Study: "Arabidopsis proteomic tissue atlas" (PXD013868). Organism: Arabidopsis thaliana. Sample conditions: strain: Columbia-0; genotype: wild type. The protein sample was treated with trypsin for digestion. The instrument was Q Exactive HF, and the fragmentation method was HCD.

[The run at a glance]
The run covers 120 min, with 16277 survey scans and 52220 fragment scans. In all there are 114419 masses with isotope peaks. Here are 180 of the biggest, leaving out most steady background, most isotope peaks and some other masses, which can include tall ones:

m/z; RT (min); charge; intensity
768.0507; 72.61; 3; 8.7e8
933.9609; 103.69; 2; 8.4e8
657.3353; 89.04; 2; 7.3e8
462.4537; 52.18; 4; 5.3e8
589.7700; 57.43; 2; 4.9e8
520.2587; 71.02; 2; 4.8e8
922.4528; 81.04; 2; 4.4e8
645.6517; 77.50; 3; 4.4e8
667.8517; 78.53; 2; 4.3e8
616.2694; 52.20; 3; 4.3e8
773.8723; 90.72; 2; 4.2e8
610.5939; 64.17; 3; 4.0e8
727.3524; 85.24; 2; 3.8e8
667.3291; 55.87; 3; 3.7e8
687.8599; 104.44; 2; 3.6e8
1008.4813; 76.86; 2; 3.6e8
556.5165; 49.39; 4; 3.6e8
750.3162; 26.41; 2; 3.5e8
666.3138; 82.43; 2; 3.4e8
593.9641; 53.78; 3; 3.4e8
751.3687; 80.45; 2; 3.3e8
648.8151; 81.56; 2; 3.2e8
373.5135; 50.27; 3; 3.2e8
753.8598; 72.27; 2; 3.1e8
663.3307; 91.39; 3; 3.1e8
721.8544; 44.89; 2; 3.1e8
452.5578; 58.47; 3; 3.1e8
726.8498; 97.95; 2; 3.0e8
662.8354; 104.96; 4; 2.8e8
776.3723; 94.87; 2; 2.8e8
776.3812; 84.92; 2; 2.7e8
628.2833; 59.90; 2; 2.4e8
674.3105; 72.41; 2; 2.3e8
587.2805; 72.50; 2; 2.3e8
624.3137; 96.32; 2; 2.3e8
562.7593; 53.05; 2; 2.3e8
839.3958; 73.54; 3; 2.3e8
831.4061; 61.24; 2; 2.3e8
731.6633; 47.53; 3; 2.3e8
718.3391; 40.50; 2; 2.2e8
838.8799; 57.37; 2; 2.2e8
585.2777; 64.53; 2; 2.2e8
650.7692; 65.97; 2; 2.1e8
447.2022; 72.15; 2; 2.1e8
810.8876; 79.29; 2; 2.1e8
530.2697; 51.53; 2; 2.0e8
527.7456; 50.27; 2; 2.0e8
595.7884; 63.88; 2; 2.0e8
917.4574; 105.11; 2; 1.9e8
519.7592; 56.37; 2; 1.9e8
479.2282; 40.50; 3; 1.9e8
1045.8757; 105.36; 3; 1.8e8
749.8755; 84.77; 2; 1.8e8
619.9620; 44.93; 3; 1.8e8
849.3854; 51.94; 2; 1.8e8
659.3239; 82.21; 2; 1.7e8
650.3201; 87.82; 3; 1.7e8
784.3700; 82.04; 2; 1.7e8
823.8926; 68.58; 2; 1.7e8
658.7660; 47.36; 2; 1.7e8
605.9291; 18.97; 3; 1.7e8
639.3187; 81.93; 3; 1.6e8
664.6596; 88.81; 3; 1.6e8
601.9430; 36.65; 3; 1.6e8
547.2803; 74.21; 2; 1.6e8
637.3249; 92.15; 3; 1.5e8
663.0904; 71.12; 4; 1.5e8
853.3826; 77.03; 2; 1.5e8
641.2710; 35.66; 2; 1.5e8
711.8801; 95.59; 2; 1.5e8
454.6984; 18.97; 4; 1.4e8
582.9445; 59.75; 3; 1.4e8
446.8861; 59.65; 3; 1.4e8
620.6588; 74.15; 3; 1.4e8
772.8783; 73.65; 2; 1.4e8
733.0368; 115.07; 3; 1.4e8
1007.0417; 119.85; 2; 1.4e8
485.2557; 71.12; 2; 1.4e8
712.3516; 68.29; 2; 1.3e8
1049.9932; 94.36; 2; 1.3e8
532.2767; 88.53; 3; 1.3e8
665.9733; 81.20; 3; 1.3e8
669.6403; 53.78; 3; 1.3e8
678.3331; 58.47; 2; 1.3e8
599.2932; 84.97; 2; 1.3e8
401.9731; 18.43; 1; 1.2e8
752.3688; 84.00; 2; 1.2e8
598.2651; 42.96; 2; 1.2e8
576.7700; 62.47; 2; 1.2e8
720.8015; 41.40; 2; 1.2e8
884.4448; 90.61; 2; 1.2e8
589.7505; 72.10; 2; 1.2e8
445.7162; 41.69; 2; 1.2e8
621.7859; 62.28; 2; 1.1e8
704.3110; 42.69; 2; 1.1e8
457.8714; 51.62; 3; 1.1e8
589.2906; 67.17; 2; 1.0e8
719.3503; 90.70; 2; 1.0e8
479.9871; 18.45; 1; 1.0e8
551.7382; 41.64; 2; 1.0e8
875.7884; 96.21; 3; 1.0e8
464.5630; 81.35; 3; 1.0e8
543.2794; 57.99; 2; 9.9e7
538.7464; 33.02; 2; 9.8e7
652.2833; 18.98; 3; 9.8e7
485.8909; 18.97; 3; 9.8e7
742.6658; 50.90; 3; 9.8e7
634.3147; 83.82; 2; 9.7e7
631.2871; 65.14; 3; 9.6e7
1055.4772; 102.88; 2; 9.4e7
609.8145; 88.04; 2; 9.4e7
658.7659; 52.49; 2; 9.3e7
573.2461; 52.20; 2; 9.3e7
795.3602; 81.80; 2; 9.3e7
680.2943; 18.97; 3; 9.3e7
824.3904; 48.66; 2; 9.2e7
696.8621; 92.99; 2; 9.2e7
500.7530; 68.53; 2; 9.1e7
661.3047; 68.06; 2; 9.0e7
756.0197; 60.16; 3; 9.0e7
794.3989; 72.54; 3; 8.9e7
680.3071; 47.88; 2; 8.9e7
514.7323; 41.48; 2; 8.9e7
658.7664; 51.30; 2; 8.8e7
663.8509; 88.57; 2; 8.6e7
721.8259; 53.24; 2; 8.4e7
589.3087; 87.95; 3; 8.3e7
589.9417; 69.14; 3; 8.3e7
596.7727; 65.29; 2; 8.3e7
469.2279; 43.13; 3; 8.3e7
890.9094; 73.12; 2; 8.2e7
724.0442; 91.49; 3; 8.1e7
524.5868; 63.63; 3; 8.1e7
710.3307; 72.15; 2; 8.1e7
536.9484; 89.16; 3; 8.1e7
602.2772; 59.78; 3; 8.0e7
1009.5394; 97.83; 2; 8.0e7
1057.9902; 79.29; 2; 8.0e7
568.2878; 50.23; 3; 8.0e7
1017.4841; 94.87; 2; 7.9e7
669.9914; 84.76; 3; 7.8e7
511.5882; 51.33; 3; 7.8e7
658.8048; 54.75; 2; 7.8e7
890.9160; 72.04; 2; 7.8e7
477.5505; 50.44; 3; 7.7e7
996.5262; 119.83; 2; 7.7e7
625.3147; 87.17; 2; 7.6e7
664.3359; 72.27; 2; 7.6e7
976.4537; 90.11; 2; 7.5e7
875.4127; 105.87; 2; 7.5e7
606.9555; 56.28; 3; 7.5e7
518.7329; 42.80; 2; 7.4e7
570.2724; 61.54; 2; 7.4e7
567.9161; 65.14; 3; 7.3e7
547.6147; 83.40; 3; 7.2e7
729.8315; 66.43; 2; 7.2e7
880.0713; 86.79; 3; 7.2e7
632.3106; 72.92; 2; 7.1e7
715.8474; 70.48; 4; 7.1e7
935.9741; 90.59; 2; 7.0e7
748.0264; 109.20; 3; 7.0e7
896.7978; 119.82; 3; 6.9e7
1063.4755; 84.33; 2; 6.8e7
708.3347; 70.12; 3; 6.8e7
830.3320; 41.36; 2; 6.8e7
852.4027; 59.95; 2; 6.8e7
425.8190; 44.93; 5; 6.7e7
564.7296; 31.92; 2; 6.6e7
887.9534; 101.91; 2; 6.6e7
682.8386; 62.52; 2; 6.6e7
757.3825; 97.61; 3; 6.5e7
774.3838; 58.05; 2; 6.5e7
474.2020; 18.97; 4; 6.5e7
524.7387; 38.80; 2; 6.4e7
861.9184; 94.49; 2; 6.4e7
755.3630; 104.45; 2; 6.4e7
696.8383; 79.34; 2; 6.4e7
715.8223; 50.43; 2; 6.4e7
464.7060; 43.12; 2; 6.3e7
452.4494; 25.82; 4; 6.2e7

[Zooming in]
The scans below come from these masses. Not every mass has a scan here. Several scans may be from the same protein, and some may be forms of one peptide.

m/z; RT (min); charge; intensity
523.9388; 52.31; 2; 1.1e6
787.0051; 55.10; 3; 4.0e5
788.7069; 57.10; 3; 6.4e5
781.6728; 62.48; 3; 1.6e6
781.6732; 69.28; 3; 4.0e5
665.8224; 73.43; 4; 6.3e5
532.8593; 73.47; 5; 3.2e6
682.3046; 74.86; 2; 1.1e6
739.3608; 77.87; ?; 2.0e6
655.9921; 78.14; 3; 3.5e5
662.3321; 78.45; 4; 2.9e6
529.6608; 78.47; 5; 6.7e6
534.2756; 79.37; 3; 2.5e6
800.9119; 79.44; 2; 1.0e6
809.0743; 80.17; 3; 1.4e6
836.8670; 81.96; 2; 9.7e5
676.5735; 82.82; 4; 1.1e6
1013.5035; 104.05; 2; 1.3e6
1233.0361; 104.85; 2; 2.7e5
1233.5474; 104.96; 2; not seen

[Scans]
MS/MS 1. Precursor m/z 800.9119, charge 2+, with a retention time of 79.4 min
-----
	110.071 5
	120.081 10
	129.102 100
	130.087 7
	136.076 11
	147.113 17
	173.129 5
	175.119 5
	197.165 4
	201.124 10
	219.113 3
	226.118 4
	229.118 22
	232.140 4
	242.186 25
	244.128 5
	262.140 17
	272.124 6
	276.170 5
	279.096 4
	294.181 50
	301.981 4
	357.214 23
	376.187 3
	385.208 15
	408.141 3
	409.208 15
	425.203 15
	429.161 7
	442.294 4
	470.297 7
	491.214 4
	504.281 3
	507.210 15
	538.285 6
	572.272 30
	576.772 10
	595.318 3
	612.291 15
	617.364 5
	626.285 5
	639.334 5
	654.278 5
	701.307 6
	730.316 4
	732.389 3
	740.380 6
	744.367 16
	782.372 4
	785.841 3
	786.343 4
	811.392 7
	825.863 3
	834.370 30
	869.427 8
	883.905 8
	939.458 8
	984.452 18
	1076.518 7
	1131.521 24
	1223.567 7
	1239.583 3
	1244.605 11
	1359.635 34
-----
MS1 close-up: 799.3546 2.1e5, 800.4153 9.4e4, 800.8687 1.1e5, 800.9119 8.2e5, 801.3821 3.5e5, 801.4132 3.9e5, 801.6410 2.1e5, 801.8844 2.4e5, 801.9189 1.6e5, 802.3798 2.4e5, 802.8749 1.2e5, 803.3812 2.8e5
Rank 1: LKDLFDETTLYDK [99%]
Source protein: Light-harvesting complex-like protein 3 isotype 2, chloroplastic (LIL3.2, Q6NKS4)
What each peak is:
129.10	y1-H2O
1359.64	y11
242.19	b2
1131.52	y9
357.21	b3
984.45	y8
147.11	y1
262.14	y2
744.37	y12++
425.20	y3
1244.61	y10
136.08	Y immonium
120.08	F immonium
869.43	y7
130.09	y1-NH3
470.30	b4
740.38	y6
538.29	y4
244.13	y2-H2O
617.36	b5
639.33	y5
491.21	DLFD internal
732.39	b6
504.28	KDLF internal
376.19	DLF internal
Probable second peptide in the scan: SLM(+15.99)ASHSPPLDALVVPSEDYHQSEYVSAR (4+, m/z 801.13): y1 175.12, b2 201.12, y5 595.32, b7 730.32, y7 811.39, y8 939.46, y9 1076.52, b12 1223.57, y10 1239.58

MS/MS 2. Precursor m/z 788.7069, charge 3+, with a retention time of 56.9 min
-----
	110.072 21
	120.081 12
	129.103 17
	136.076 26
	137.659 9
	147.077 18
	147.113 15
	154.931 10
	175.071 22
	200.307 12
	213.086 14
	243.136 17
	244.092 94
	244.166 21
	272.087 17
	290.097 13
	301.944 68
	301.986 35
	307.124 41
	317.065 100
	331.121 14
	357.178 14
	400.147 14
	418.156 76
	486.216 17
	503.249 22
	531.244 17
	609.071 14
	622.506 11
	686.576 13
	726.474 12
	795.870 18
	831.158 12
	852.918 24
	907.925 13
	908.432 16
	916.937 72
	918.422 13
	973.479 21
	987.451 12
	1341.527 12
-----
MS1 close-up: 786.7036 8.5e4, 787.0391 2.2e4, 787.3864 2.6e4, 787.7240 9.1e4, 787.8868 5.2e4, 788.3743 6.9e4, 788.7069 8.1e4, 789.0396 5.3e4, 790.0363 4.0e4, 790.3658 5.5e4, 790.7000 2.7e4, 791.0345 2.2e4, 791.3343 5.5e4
Rank 1: SSDQIELDDDDFQETRPKPK picked at isotope +1 [90%]
Source protein: Sister-chromatid cohesion protein 3 (SCC3, O82265)
What each peak is:
418.16	b4
916.94	y15++
175.07	b2
503.25	a5
244.17	y2
973.48	y16++
795.87	y13++
147.08	a2
129.10	y1-H2O
486.22	DQIE internal
531.24	b5
272.09	b3-H2O
908.43	y15-NH3++
147.11	y1
357.18	DQI internal
400.15	b4-H2O
907.93	y15-H2O++
290.10	b3
726.47	y6
120.08	F immonium

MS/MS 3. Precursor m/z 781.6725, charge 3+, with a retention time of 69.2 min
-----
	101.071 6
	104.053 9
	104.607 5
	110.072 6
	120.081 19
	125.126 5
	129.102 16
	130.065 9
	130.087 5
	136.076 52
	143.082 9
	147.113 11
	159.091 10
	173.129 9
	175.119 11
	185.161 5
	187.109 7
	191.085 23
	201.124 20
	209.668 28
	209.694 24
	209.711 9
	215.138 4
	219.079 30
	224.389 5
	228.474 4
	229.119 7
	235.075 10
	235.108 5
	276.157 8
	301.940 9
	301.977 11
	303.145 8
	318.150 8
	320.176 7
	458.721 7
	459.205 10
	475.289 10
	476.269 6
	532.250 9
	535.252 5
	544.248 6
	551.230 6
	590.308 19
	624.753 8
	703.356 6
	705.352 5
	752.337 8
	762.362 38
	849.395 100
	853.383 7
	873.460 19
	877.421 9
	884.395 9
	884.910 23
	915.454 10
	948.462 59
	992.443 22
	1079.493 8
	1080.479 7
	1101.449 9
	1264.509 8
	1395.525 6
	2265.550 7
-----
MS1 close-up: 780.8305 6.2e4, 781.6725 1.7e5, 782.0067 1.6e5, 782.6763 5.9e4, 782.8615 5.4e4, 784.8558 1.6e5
Rank 1: SM(+15.99)VWSHNENYMVSGDDGGTLK [85%]; or SMVWSHNENYM(+15.99)VSGDDGGTLK [5%]; or SMVW(+15.99)SHNENYMVSGDDGGTLK [5%]
Localization is not certain.
Source protein: Flowering time control protein FY (FY, Q6NLV4)
What each peak is (first sequence):
849.40	y9
948.46	y10
136.08	Y immonium
762.36	y8
201.12	y4-NH3++
590.31	y6
129.10	y1-H2O
147.11	y1
159.09	W immonium
475.29	y5
235.08	b2
1101.45	b9
104.05	M immonium
1079.49	y11
1264.51	b10
318.15	MVS internal
187.11	VS internal
551.23	b9++
110.07	H immonium
705.35	y7
130.09	y1-NH3
215.14	TL internal

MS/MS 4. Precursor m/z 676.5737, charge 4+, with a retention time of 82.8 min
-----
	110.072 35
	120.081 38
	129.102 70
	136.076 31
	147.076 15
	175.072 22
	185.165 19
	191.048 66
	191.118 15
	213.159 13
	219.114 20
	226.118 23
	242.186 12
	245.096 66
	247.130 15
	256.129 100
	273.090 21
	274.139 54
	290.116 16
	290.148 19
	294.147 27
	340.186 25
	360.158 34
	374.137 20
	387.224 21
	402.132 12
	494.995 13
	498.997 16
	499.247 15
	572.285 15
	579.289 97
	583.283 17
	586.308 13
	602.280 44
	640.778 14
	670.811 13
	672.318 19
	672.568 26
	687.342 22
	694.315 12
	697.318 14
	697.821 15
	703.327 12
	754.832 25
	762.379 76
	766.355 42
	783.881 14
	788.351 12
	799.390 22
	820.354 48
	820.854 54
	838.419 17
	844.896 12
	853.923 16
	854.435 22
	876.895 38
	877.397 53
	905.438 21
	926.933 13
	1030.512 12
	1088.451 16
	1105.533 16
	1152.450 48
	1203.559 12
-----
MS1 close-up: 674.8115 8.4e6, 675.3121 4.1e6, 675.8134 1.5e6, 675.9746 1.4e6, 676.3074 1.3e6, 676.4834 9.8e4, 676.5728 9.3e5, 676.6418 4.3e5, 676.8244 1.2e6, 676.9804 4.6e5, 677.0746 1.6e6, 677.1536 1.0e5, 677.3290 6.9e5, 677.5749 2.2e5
Rank 1: (+43.01)-M(+15.99)VEPQHLDQLLHPQFHDPSGYR [90%]
Source protein: Pyruvate, phosphate dikinase 1, chloroplastic (PPDK, O23404)
What each peak is:
579.29	y5
762.38	y19+++
191.05	b1
602.28	y10++
120.08	F immonium
110.07	H immonium
136.08	Y immonium
672.57	precursor-NH3++++ iso1
226.12	b2-CH4SO
799.39	b13++
687.34	y17+++
905.44	y15++
672.32	precursor-NH3++++
290.15	y5++
838.42	y21+++
290.12	b2
670.81	y11++
1030.51	y17++
1203.56	y10
694.32	y6

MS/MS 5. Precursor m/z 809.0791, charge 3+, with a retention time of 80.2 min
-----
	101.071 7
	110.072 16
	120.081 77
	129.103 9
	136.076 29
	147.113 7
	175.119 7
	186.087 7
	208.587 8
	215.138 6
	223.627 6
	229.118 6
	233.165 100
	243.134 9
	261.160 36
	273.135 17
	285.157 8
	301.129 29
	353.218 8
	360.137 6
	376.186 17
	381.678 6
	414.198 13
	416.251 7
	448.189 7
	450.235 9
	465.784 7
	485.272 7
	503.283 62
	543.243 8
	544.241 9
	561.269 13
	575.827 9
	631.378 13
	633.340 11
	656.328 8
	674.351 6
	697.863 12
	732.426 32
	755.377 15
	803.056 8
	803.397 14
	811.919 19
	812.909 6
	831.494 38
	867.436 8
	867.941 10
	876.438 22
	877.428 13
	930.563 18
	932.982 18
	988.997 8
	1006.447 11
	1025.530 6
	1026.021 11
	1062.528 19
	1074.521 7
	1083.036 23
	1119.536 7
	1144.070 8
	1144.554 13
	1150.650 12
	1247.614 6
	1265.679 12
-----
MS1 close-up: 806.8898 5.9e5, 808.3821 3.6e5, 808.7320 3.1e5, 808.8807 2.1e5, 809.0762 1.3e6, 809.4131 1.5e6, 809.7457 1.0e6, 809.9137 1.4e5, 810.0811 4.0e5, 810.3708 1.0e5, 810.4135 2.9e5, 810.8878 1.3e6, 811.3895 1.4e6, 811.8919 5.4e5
Rank 1: FLDGQLELDEDGYVVTKPGTTK [99%]
Source protein: Thioredoxin reductase 2 (NTR2, Q39242)
What each peak is:
233.17	a2
120.08	F immonium
503.28	y5
831.49	y8
261.16	b2
732.43	y7
136.08	Y immonium
1083.04	y20++
876.44	y16++
811.92	y15++
932.98	y17++
930.56	y9
376.19	b3
755.38	y14++
803.40	b7
561.27	b5
631.38	y6
414.20	LDGQ internal
1150.65	y11
697.86	y13++
1265.68	y12
633.34	y12++
867.94	y16-H2O++ iso1
129.10	y1-H2O
243.13	LE internal
575.83	y11++
544.24	b5-NH3
867.44	y16-H2O++
186.09	GQ internal
485.27	y5-H2O
101.07	Q immonium
147.11	y1
465.78	y9++
1074.52	y20-NH3++
416.25	y8++
1025.53	y19++
215.14	LE-CO internal
674.35	b6
229.12	LD internal

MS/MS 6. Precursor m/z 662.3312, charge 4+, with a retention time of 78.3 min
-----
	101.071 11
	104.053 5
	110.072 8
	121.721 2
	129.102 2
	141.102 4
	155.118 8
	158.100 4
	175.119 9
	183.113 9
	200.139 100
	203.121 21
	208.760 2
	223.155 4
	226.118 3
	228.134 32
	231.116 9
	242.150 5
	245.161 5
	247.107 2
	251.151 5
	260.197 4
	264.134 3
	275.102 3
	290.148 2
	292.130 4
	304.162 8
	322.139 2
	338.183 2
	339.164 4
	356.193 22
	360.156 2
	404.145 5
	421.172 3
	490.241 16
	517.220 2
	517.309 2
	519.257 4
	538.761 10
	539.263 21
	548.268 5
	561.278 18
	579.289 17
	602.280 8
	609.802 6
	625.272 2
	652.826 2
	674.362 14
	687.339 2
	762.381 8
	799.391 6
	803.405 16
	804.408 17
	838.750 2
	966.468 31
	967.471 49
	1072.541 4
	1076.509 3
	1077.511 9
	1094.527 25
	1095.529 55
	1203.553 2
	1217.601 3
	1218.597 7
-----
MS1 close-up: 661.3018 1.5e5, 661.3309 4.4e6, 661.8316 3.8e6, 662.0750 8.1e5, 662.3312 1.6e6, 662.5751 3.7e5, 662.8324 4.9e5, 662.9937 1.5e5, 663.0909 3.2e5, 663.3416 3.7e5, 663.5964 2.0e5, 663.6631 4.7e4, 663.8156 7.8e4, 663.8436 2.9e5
Rank 1: MVEPQHLDQLLHPQFHDPSGYR picked at isotope +2 [80%]; or something else [20%]
Source protein: Pyruvate, phosphate dikinase 1, chloroplastic (PPDK, O23404), if the peptide is right
What each peak is:
967.47	b16-NH3++
1094.53	y18++
203.12	a2
561.28	y5-H2O
579.29	y5
101.07	Q immonium
231.12	b2
175.12	y1
110.07	H immonium
762.38	y19+++
602.28	y10++
104.05	M immonium
290.15	y5++
687.34	y17+++
1203.55	y10
338.18	y2
360.16	b3
625.27	PQFHD internal

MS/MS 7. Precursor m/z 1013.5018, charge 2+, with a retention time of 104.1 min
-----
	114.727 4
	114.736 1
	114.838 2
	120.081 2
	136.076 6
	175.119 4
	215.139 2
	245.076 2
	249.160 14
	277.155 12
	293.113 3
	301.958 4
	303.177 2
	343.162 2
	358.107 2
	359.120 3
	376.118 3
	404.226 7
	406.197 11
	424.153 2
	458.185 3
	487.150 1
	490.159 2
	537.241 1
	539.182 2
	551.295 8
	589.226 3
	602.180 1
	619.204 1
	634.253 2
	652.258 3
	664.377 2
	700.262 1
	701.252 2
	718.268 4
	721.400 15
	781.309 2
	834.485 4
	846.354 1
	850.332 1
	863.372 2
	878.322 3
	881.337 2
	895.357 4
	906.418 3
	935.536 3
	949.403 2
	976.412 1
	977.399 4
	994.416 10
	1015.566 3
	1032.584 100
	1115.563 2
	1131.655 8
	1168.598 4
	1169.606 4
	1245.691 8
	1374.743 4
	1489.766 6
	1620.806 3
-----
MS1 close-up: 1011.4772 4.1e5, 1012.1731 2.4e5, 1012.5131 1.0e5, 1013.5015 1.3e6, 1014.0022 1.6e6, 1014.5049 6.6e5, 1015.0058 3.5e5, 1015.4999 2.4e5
Rank 1: LYEMDENVPTLGLFTQR [99%]
Source protein: Sister-chromatid cohesion protein 3 (SCC3, O82265)
What each peak is:
1032.58	y9
721.40	y6
249.16	a2
277.16	b2
406.20	b3
994.42	b8
1131.66	y10
551.30	y4
1245.69	y11
404.23	y3
1489.77	y13
136.08	Y immonium
1374.74	y12
834.49	y7
895.36	b7
175.12	y1
977.40	b8-NH3
293.11	YE internal
359.12	DEN internal
878.32	b7-NH3
652.26	b5
935.54	y8
1620.81	y14
376.12	EMD internal
458.19	DENV internal
1015.57	y9-NH3
303.18	y2
539.18	YEMD internal
664.38	y5
781.31	b6
490.16	MDEN internal
358.11	EMD-H2O internal
120.08	F immonium
343.16	ENV internal
245.08	DE internal
424.15	YEM internal
634.25	b5-H2O
215.14	TL internal
537.24	b4
976.41	b8-H2O

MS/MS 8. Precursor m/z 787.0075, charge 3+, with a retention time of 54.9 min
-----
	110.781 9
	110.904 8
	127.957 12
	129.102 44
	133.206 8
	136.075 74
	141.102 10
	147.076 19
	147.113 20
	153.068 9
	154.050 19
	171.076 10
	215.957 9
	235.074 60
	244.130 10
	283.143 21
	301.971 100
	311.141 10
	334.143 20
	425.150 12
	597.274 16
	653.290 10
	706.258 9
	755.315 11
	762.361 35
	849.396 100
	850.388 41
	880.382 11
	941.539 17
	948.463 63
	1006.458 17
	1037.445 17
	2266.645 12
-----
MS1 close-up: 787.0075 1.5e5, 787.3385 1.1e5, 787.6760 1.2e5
Against scan 3, this peptide measures about 16.01 Da heavier. The peaks in common include that scan's b2, y1, y8, y9 and y10.
Rank 1: SM(+15.99)VWSHNENYM(+15.99)VSGDDGGTLK [90%]
Source protein: Flowering time control protein FY (FY, Q6NLV4)
What each peak is:
849.40	y9
136.08	Y immonium
948.46	y10
235.07	b2
129.10	y1-H2O
762.36	y8
147.11	y1
334.14	b3
1037.45	b9-CH4SO
425.15	NYM(+15.99) internal
244.13	VSG internal
171.08	b2-CH4SO

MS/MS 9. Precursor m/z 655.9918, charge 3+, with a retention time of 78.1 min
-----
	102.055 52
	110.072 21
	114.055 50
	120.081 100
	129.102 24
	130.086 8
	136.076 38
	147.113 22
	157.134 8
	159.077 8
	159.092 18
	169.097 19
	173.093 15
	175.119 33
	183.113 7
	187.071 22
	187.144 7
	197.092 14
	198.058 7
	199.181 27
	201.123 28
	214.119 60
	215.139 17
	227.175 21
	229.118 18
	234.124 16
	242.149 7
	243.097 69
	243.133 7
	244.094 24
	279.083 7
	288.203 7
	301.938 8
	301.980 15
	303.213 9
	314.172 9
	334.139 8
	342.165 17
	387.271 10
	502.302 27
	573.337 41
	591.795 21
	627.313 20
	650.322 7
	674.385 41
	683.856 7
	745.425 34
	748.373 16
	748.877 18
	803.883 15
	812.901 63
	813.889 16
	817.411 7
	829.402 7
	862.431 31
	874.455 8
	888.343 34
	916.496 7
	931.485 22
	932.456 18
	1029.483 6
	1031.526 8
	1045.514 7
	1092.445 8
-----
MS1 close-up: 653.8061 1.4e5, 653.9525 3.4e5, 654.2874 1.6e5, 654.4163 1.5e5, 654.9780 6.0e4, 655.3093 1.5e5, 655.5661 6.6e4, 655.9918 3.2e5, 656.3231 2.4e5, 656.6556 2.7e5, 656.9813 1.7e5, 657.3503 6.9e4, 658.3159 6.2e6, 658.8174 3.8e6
Rank 1: (+42.01)-AEVEEIAHEEQNIEKR [99%]
Source protein: KRR-R motif-containing protein 1 (AT9943_LOCUS18663, A0A7G2F802)
What each peak is:
243.10	b2
812.90	y13++
102.06	E immonium
114.06	b1
175.12	y1
862.43	y14++
591.80	y9++
110.07	H immonium
627.31	y10++
748.88	y12++ iso1
342.17	b3
748.37	y12++
803.88	y13-H2O++
314.17	a3
303.21	y2
916.50	y7
1045.51	y8
683.86	y11++
Probable second peptide in the scan: DSSAHNFEFGEATADVIR (3+, m/z 655.97): y2 288.20, y3 387.27, y5 573.34, y6 674.39, y8 874.46, b8 888.34, y9 931.49

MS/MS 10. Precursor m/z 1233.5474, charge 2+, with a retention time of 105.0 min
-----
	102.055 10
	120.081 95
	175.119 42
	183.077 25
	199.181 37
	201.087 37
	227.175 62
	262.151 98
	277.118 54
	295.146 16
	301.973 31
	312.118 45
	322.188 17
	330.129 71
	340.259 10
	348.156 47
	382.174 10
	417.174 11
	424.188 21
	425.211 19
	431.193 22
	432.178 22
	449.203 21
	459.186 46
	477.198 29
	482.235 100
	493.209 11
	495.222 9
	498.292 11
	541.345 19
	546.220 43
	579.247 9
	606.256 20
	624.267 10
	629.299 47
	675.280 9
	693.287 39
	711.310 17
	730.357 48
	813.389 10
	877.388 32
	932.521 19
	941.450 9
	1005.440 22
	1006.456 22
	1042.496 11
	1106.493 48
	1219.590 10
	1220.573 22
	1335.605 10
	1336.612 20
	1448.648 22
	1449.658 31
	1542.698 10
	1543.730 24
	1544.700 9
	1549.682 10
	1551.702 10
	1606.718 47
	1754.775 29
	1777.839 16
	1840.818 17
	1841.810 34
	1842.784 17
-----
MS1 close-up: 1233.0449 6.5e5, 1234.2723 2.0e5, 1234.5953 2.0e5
Rank 1: EAEFFSFGTNDLTQM(+15.99)TFGYSR picked at isotope +2 [99%]
Source protein: Pyruvate, phosphate dikinase 1, chloroplastic (PPDK, O23404)
What each peak is:
482.24	y4
262.15	y2
120.08	F immonium
330.13	b3
277.12	EF internal
1106.49	y9
730.36	y6
629.30	y5
1606.72	y14
348.16	AEF internal
459.19	b4-H2O
312.12	b3-H2O
175.12	y1
693.29	b6-H2O
201.09	b2
1841.81	y16 iso1
877.39	y7
1449.66	y12 iso1
477.20	b4
183.08	b2-H2O
1448.65	y12
1005.44	y8
424.19	EFF internal
449.20	a4
606.26	b5-H2O
425.21	y3
1840.82	y16
295.15	FF internal
1042.50	y9-CH4SO
1549.68	y13
813.39	y7-CH4SO
624.27	b5
382.17	FFS internal
102.06	a1
941.45	y8-CH4SO
495.22	AEFF internal

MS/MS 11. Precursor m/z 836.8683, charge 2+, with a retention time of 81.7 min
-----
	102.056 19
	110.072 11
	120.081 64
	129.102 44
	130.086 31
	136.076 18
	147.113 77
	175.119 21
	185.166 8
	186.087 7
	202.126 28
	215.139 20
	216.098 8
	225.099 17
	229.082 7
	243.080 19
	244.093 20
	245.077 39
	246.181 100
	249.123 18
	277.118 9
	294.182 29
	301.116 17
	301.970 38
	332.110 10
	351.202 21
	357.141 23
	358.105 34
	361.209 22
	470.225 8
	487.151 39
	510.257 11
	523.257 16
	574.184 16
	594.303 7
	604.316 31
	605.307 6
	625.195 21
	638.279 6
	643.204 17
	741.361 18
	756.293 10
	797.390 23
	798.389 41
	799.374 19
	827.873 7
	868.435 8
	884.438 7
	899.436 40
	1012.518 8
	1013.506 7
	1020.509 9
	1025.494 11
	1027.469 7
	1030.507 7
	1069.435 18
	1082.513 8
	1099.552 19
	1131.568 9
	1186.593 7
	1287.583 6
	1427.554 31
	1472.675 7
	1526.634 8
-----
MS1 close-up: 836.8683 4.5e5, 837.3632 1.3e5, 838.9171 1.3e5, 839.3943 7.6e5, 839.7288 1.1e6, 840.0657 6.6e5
Rank 1: C(+39.99)VDESSLTGHGWDVK [75%]; or something else [25%]
Source protein: Flowering time control protein FY (FY, Q6NLV4), if the peptide is right
What each peak is:
246.18	y2
147.11	y1
129.10	y1-H2O
798.39	y7
899.44	y8
245.08	DE internal
487.15	b4
358.11	b3
1427.55	b13
130.09	y1-NH3
604.32	y5
361.21	y3
215.14	LT internal
243.08	b2
1099.55	y10
102.06	E immonium
1069.44	b10
741.36	y6
643.20	b6-H2O
574.18	b5
110.07	H immonium
756.29	b7-H2O
332.11	DES internal
1082.51	y10-NH3
1526.63	b14
1012.52	y9
827.87	precursor-H2O++
1186.59	y11

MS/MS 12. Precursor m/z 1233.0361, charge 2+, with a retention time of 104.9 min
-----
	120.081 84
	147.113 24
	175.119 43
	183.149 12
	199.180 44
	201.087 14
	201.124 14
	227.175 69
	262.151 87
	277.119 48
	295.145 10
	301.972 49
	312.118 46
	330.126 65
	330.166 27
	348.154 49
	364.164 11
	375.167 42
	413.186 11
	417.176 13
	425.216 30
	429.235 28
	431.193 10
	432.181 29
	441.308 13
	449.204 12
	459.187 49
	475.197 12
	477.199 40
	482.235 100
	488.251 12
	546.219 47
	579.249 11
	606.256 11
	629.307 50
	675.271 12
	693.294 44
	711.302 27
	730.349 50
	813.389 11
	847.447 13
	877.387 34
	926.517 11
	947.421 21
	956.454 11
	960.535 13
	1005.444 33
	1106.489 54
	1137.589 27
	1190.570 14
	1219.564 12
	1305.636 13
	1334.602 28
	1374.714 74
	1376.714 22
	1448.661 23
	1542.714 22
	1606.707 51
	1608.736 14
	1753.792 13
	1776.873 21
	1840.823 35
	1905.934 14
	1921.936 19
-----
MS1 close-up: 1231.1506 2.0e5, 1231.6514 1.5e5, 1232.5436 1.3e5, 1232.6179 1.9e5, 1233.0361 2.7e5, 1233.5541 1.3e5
Rank 1: EAEFFSFGTNDLTQM(+15.99)TFGYSR picked at isotope +1 [99%]
Source protein: Pyruvate, phosphate dikinase 1, chloroplastic (PPDK, O23404)
What each peak is:
482.24	y4
262.15	y2
120.08	F immonium
330.13	b3
1106.49	y9
1606.71	y14
730.35	y6
629.31	y5
348.15	AEF internal
459.19	b4-H2O
277.12	EF internal
312.12	b3-H2O
693.29	b6-H2O
175.12	y1
477.20	b4
1840.82	y16
877.39	y7
1005.44	y8
425.22	y3
1334.60	y11
711.30	b6
330.17	DLT internal
1448.66	y12
1542.71	y14-CH4SO
201.09	b2
1753.79	y15
1219.56	y10
449.20	a4
813.39	y7-CH4SO
606.26	b5-H2O
295.15	FF internal

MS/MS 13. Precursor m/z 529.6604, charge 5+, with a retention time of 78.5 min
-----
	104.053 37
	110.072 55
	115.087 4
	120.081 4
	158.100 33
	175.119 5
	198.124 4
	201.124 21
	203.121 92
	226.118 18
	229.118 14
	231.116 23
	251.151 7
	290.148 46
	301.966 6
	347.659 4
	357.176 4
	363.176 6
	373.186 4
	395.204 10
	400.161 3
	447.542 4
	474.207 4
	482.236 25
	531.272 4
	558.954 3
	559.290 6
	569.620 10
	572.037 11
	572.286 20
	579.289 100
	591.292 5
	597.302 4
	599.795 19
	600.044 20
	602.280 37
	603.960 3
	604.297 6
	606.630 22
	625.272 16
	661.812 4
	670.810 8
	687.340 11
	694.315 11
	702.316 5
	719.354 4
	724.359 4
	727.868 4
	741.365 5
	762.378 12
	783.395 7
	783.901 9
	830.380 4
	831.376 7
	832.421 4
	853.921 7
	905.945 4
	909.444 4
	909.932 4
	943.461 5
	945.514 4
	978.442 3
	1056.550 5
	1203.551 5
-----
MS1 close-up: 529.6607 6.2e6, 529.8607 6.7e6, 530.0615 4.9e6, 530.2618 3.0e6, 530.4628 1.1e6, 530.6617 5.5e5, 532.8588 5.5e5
Against scan 4, the neutral mass is about 59.00 Da lighter. Shared peaks include scan 4's y5, y5++, y6, y10, y10++, y11++, y17+++ and y19+++. Moved by the same mass: scan 4's b2 to 231.12.
Rank 1: MVEPQHLDQLLHPQFHDPSGYR [99%]
Source protein: Pyruvate, phosphate dikinase 1, chloroplastic (PPDK, O23404)
What each peak is:
579.29	y5
203.12	a2
110.07	H immonium
290.15	y5++
602.28	y10++
104.05	M immonium
482.24	y4
231.12	b2
201.12	VE-CO internal
226.12	PQ internal
625.27	PQFHD internal
229.12	VE internal
762.38	y19+++
687.34	y17+++
694.32	y6
395.20	y3
783.90	y13++
670.81	y11++
251.15	HL internal
831.38	y7
363.18	PQH internal
604.30	y15+++ iso1
1203.55	y10
175.12	y1
591.29	PQHLD internal
373.19	PQF internal
198.12	PQ-CO internal
347.66	y6++
120.08	F immonium
357.18	LDQ internal
447.54	y11+++
978.44	y8
603.96	y15+++
400.16	FHD internal

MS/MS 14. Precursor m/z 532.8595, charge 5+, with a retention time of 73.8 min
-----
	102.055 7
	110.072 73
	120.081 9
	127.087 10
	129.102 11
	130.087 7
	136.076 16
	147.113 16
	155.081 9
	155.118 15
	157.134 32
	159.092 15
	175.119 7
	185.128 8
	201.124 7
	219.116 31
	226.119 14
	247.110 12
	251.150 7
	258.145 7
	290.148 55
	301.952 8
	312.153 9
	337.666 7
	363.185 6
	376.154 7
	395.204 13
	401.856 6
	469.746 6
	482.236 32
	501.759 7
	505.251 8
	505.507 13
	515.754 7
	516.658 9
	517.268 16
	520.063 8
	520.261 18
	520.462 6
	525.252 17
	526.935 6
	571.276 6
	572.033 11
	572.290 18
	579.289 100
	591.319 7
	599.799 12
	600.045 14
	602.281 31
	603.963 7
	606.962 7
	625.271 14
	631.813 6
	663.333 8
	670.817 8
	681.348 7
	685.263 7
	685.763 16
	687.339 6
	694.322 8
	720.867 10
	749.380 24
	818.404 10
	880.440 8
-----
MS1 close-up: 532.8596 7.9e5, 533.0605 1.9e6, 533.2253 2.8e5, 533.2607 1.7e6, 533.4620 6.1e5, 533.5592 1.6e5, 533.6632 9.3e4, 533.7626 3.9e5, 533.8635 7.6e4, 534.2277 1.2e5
Compared with scan 13, the neutral mass is about 16.00 Da heavier. The peaks in common include that scan's y4, y5, y5++, y6, y10++, y11++, y15+++ and y17+++. Moved by the same mass: scan 13's b2 to 247.11.
Rank 1: M(+15.99)VEPQHLDQLLHPQFHDPSGYR [99%]
Source protein: Pyruvate, phosphate dikinase 1, chloroplastic (PPDK, O23404)
What each peak is:
579.29	y5
110.07	H immonium
290.15	y5++
482.24	y4
602.28	y10++
219.12	a2
520.26	precursor-CH4SO^5 iso1
136.08	Y immonium
226.12	PQ internal
625.27	PQFHD internal
395.20	y3
247.11	b2
120.08	F immonium
312.15	b3-CH4SO
694.32	y6
520.06	precursor-CH4SO^5
670.82	y11++
251.15	HL internal
376.15	b3
102.06	E immonium
175.12	y1
603.96	y15+++
687.34	y17+++
520.46	precursor-CH4SO^5 iso2
401.86	y10+++

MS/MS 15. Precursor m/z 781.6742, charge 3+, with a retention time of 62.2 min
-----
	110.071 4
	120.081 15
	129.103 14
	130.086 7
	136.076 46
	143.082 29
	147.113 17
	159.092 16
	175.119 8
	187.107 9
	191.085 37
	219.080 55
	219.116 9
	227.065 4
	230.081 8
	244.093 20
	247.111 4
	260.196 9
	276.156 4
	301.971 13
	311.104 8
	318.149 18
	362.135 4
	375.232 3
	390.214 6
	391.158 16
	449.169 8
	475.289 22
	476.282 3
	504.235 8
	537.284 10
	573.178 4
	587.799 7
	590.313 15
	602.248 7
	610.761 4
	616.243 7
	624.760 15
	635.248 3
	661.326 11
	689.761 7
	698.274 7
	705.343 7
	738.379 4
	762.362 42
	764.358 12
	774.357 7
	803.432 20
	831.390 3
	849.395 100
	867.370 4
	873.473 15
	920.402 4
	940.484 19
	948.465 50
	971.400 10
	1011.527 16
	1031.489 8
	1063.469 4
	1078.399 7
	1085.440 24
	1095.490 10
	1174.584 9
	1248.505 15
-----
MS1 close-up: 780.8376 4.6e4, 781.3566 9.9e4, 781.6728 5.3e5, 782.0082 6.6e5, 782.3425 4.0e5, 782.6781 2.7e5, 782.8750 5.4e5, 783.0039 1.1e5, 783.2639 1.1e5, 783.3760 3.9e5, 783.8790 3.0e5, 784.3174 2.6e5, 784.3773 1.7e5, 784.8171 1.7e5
Same precursor as scan 3, but 7 min earlier. A modification may sit on another residue here, which would move the fragments between the two sites. Shared peaks include that scan's y1, y5, y6, y7, y8, y9 and y10.
Rank 1: SMVWSHNENYM(+15.99)VSGDDGGTLK [99%]
Source protein: Flowering time control protein FY (FY, Q6NLV4)
What each peak is:
849.40	y9
219.08	b2
948.47	y10
136.08	Y immonium
762.36	y8
191.09	a2
1085.44	b9
475.29	y5
244.09	NE internal
318.15	b3
147.11	y1
159.09	W immonium
590.31	y6
624.76	b10++
1248.51	b10
129.10	y1-H2O
1095.49	y11
971.40	b8
187.11	VS internal
260.20	y2
219.12	M(+15.99)V-CO internal
504.24	b4
311.10	YM(+15.99) internal
616.24	b10-NH3++
705.34	y7
698.27	b11++
130.09	y1-NH3
689.76	b11-NH3++
247.11	M(+15.99)V internal
920.40	y17++
110.07	H immonium
831.39	y9-H2O

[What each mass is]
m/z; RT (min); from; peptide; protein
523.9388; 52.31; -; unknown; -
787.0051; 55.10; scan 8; SM(+15.99)VWSHNENYM(+15.99)VSGDDGGTLK; FY
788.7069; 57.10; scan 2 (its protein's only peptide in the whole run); SSDQIELDDDDFQETRPKPK picked at isotope +1; SCC3 (rests on one peptide)
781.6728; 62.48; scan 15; SMVWSHNENYM(+15.99)VSGDDGGTLK; FY
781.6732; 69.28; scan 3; SM(+15.99)VWSHNENYMVSGDDGGTLK (site uncertain); FY
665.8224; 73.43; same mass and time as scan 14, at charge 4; M(+15.99)VEPQHLDQLLHPQFHDPSGYR; PPDK
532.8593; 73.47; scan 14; M(+15.99)VEPQHLDQLLHPQFHDPSGYR; PPDK
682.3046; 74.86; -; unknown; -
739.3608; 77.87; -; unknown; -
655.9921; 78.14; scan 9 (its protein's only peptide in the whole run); (+42.01)-AEVEEIAHEEQNIEKR; KRR-R motif-containing protein 1 (A0A7G2F802) (rests on one peptide)
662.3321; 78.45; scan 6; MVEPQHLDQLLHPQFHDPSGYR picked at isotope +2 (uncertain); PPDK, if the peptide is right
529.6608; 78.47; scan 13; MVEPQHLDQLLHPQFHDPSGYR; PPDK
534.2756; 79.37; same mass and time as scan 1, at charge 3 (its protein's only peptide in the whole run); LKDLFDETTLYDK; LIL3.2 (rests on one peptide)
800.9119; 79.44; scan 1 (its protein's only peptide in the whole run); LKDLFDETTLYDK; LIL3.2 (rests on one peptide)
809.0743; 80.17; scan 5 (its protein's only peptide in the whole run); FLDGQLELDEDGYVVTKPGTTK; NTR2 (rests on one peptide)
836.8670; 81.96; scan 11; C(+39.99)VDESSLTGHGWDVK (uncertain); FY, if the peptide is right
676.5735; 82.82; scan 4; (+43.01)-M(+15.99)VEPQHLDQLLHPQFHDPSGYR; PPDK
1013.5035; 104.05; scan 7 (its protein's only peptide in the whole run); LYEMDENVPTLGLFTQR; SCC3 (rests on one peptide)
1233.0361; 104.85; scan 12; EAEFFSFGTNDLTQM(+15.99)TFGYSR picked at isotope +1; PPDK
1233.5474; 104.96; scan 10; EAEFFSFGTNDLTQM(+15.99)TFGYSR picked at isotope +2; PPDK

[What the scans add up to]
- Scans 2 and 7: 2 peptides of Sister-chromatid cohesion protein 3 (SCC3, O82265). These scans cover residues 39-58 and 336-352 of its 1098 residues.
- Scans 4, 10, 12, 13 and 14: 2 peptides of Pyruvate, phosphate dikinase 1, chloroplastic (PPDK, O23404). These scans cover residues 457-478 and 850-870 of its 963 residues. Scan 6 may belong here too.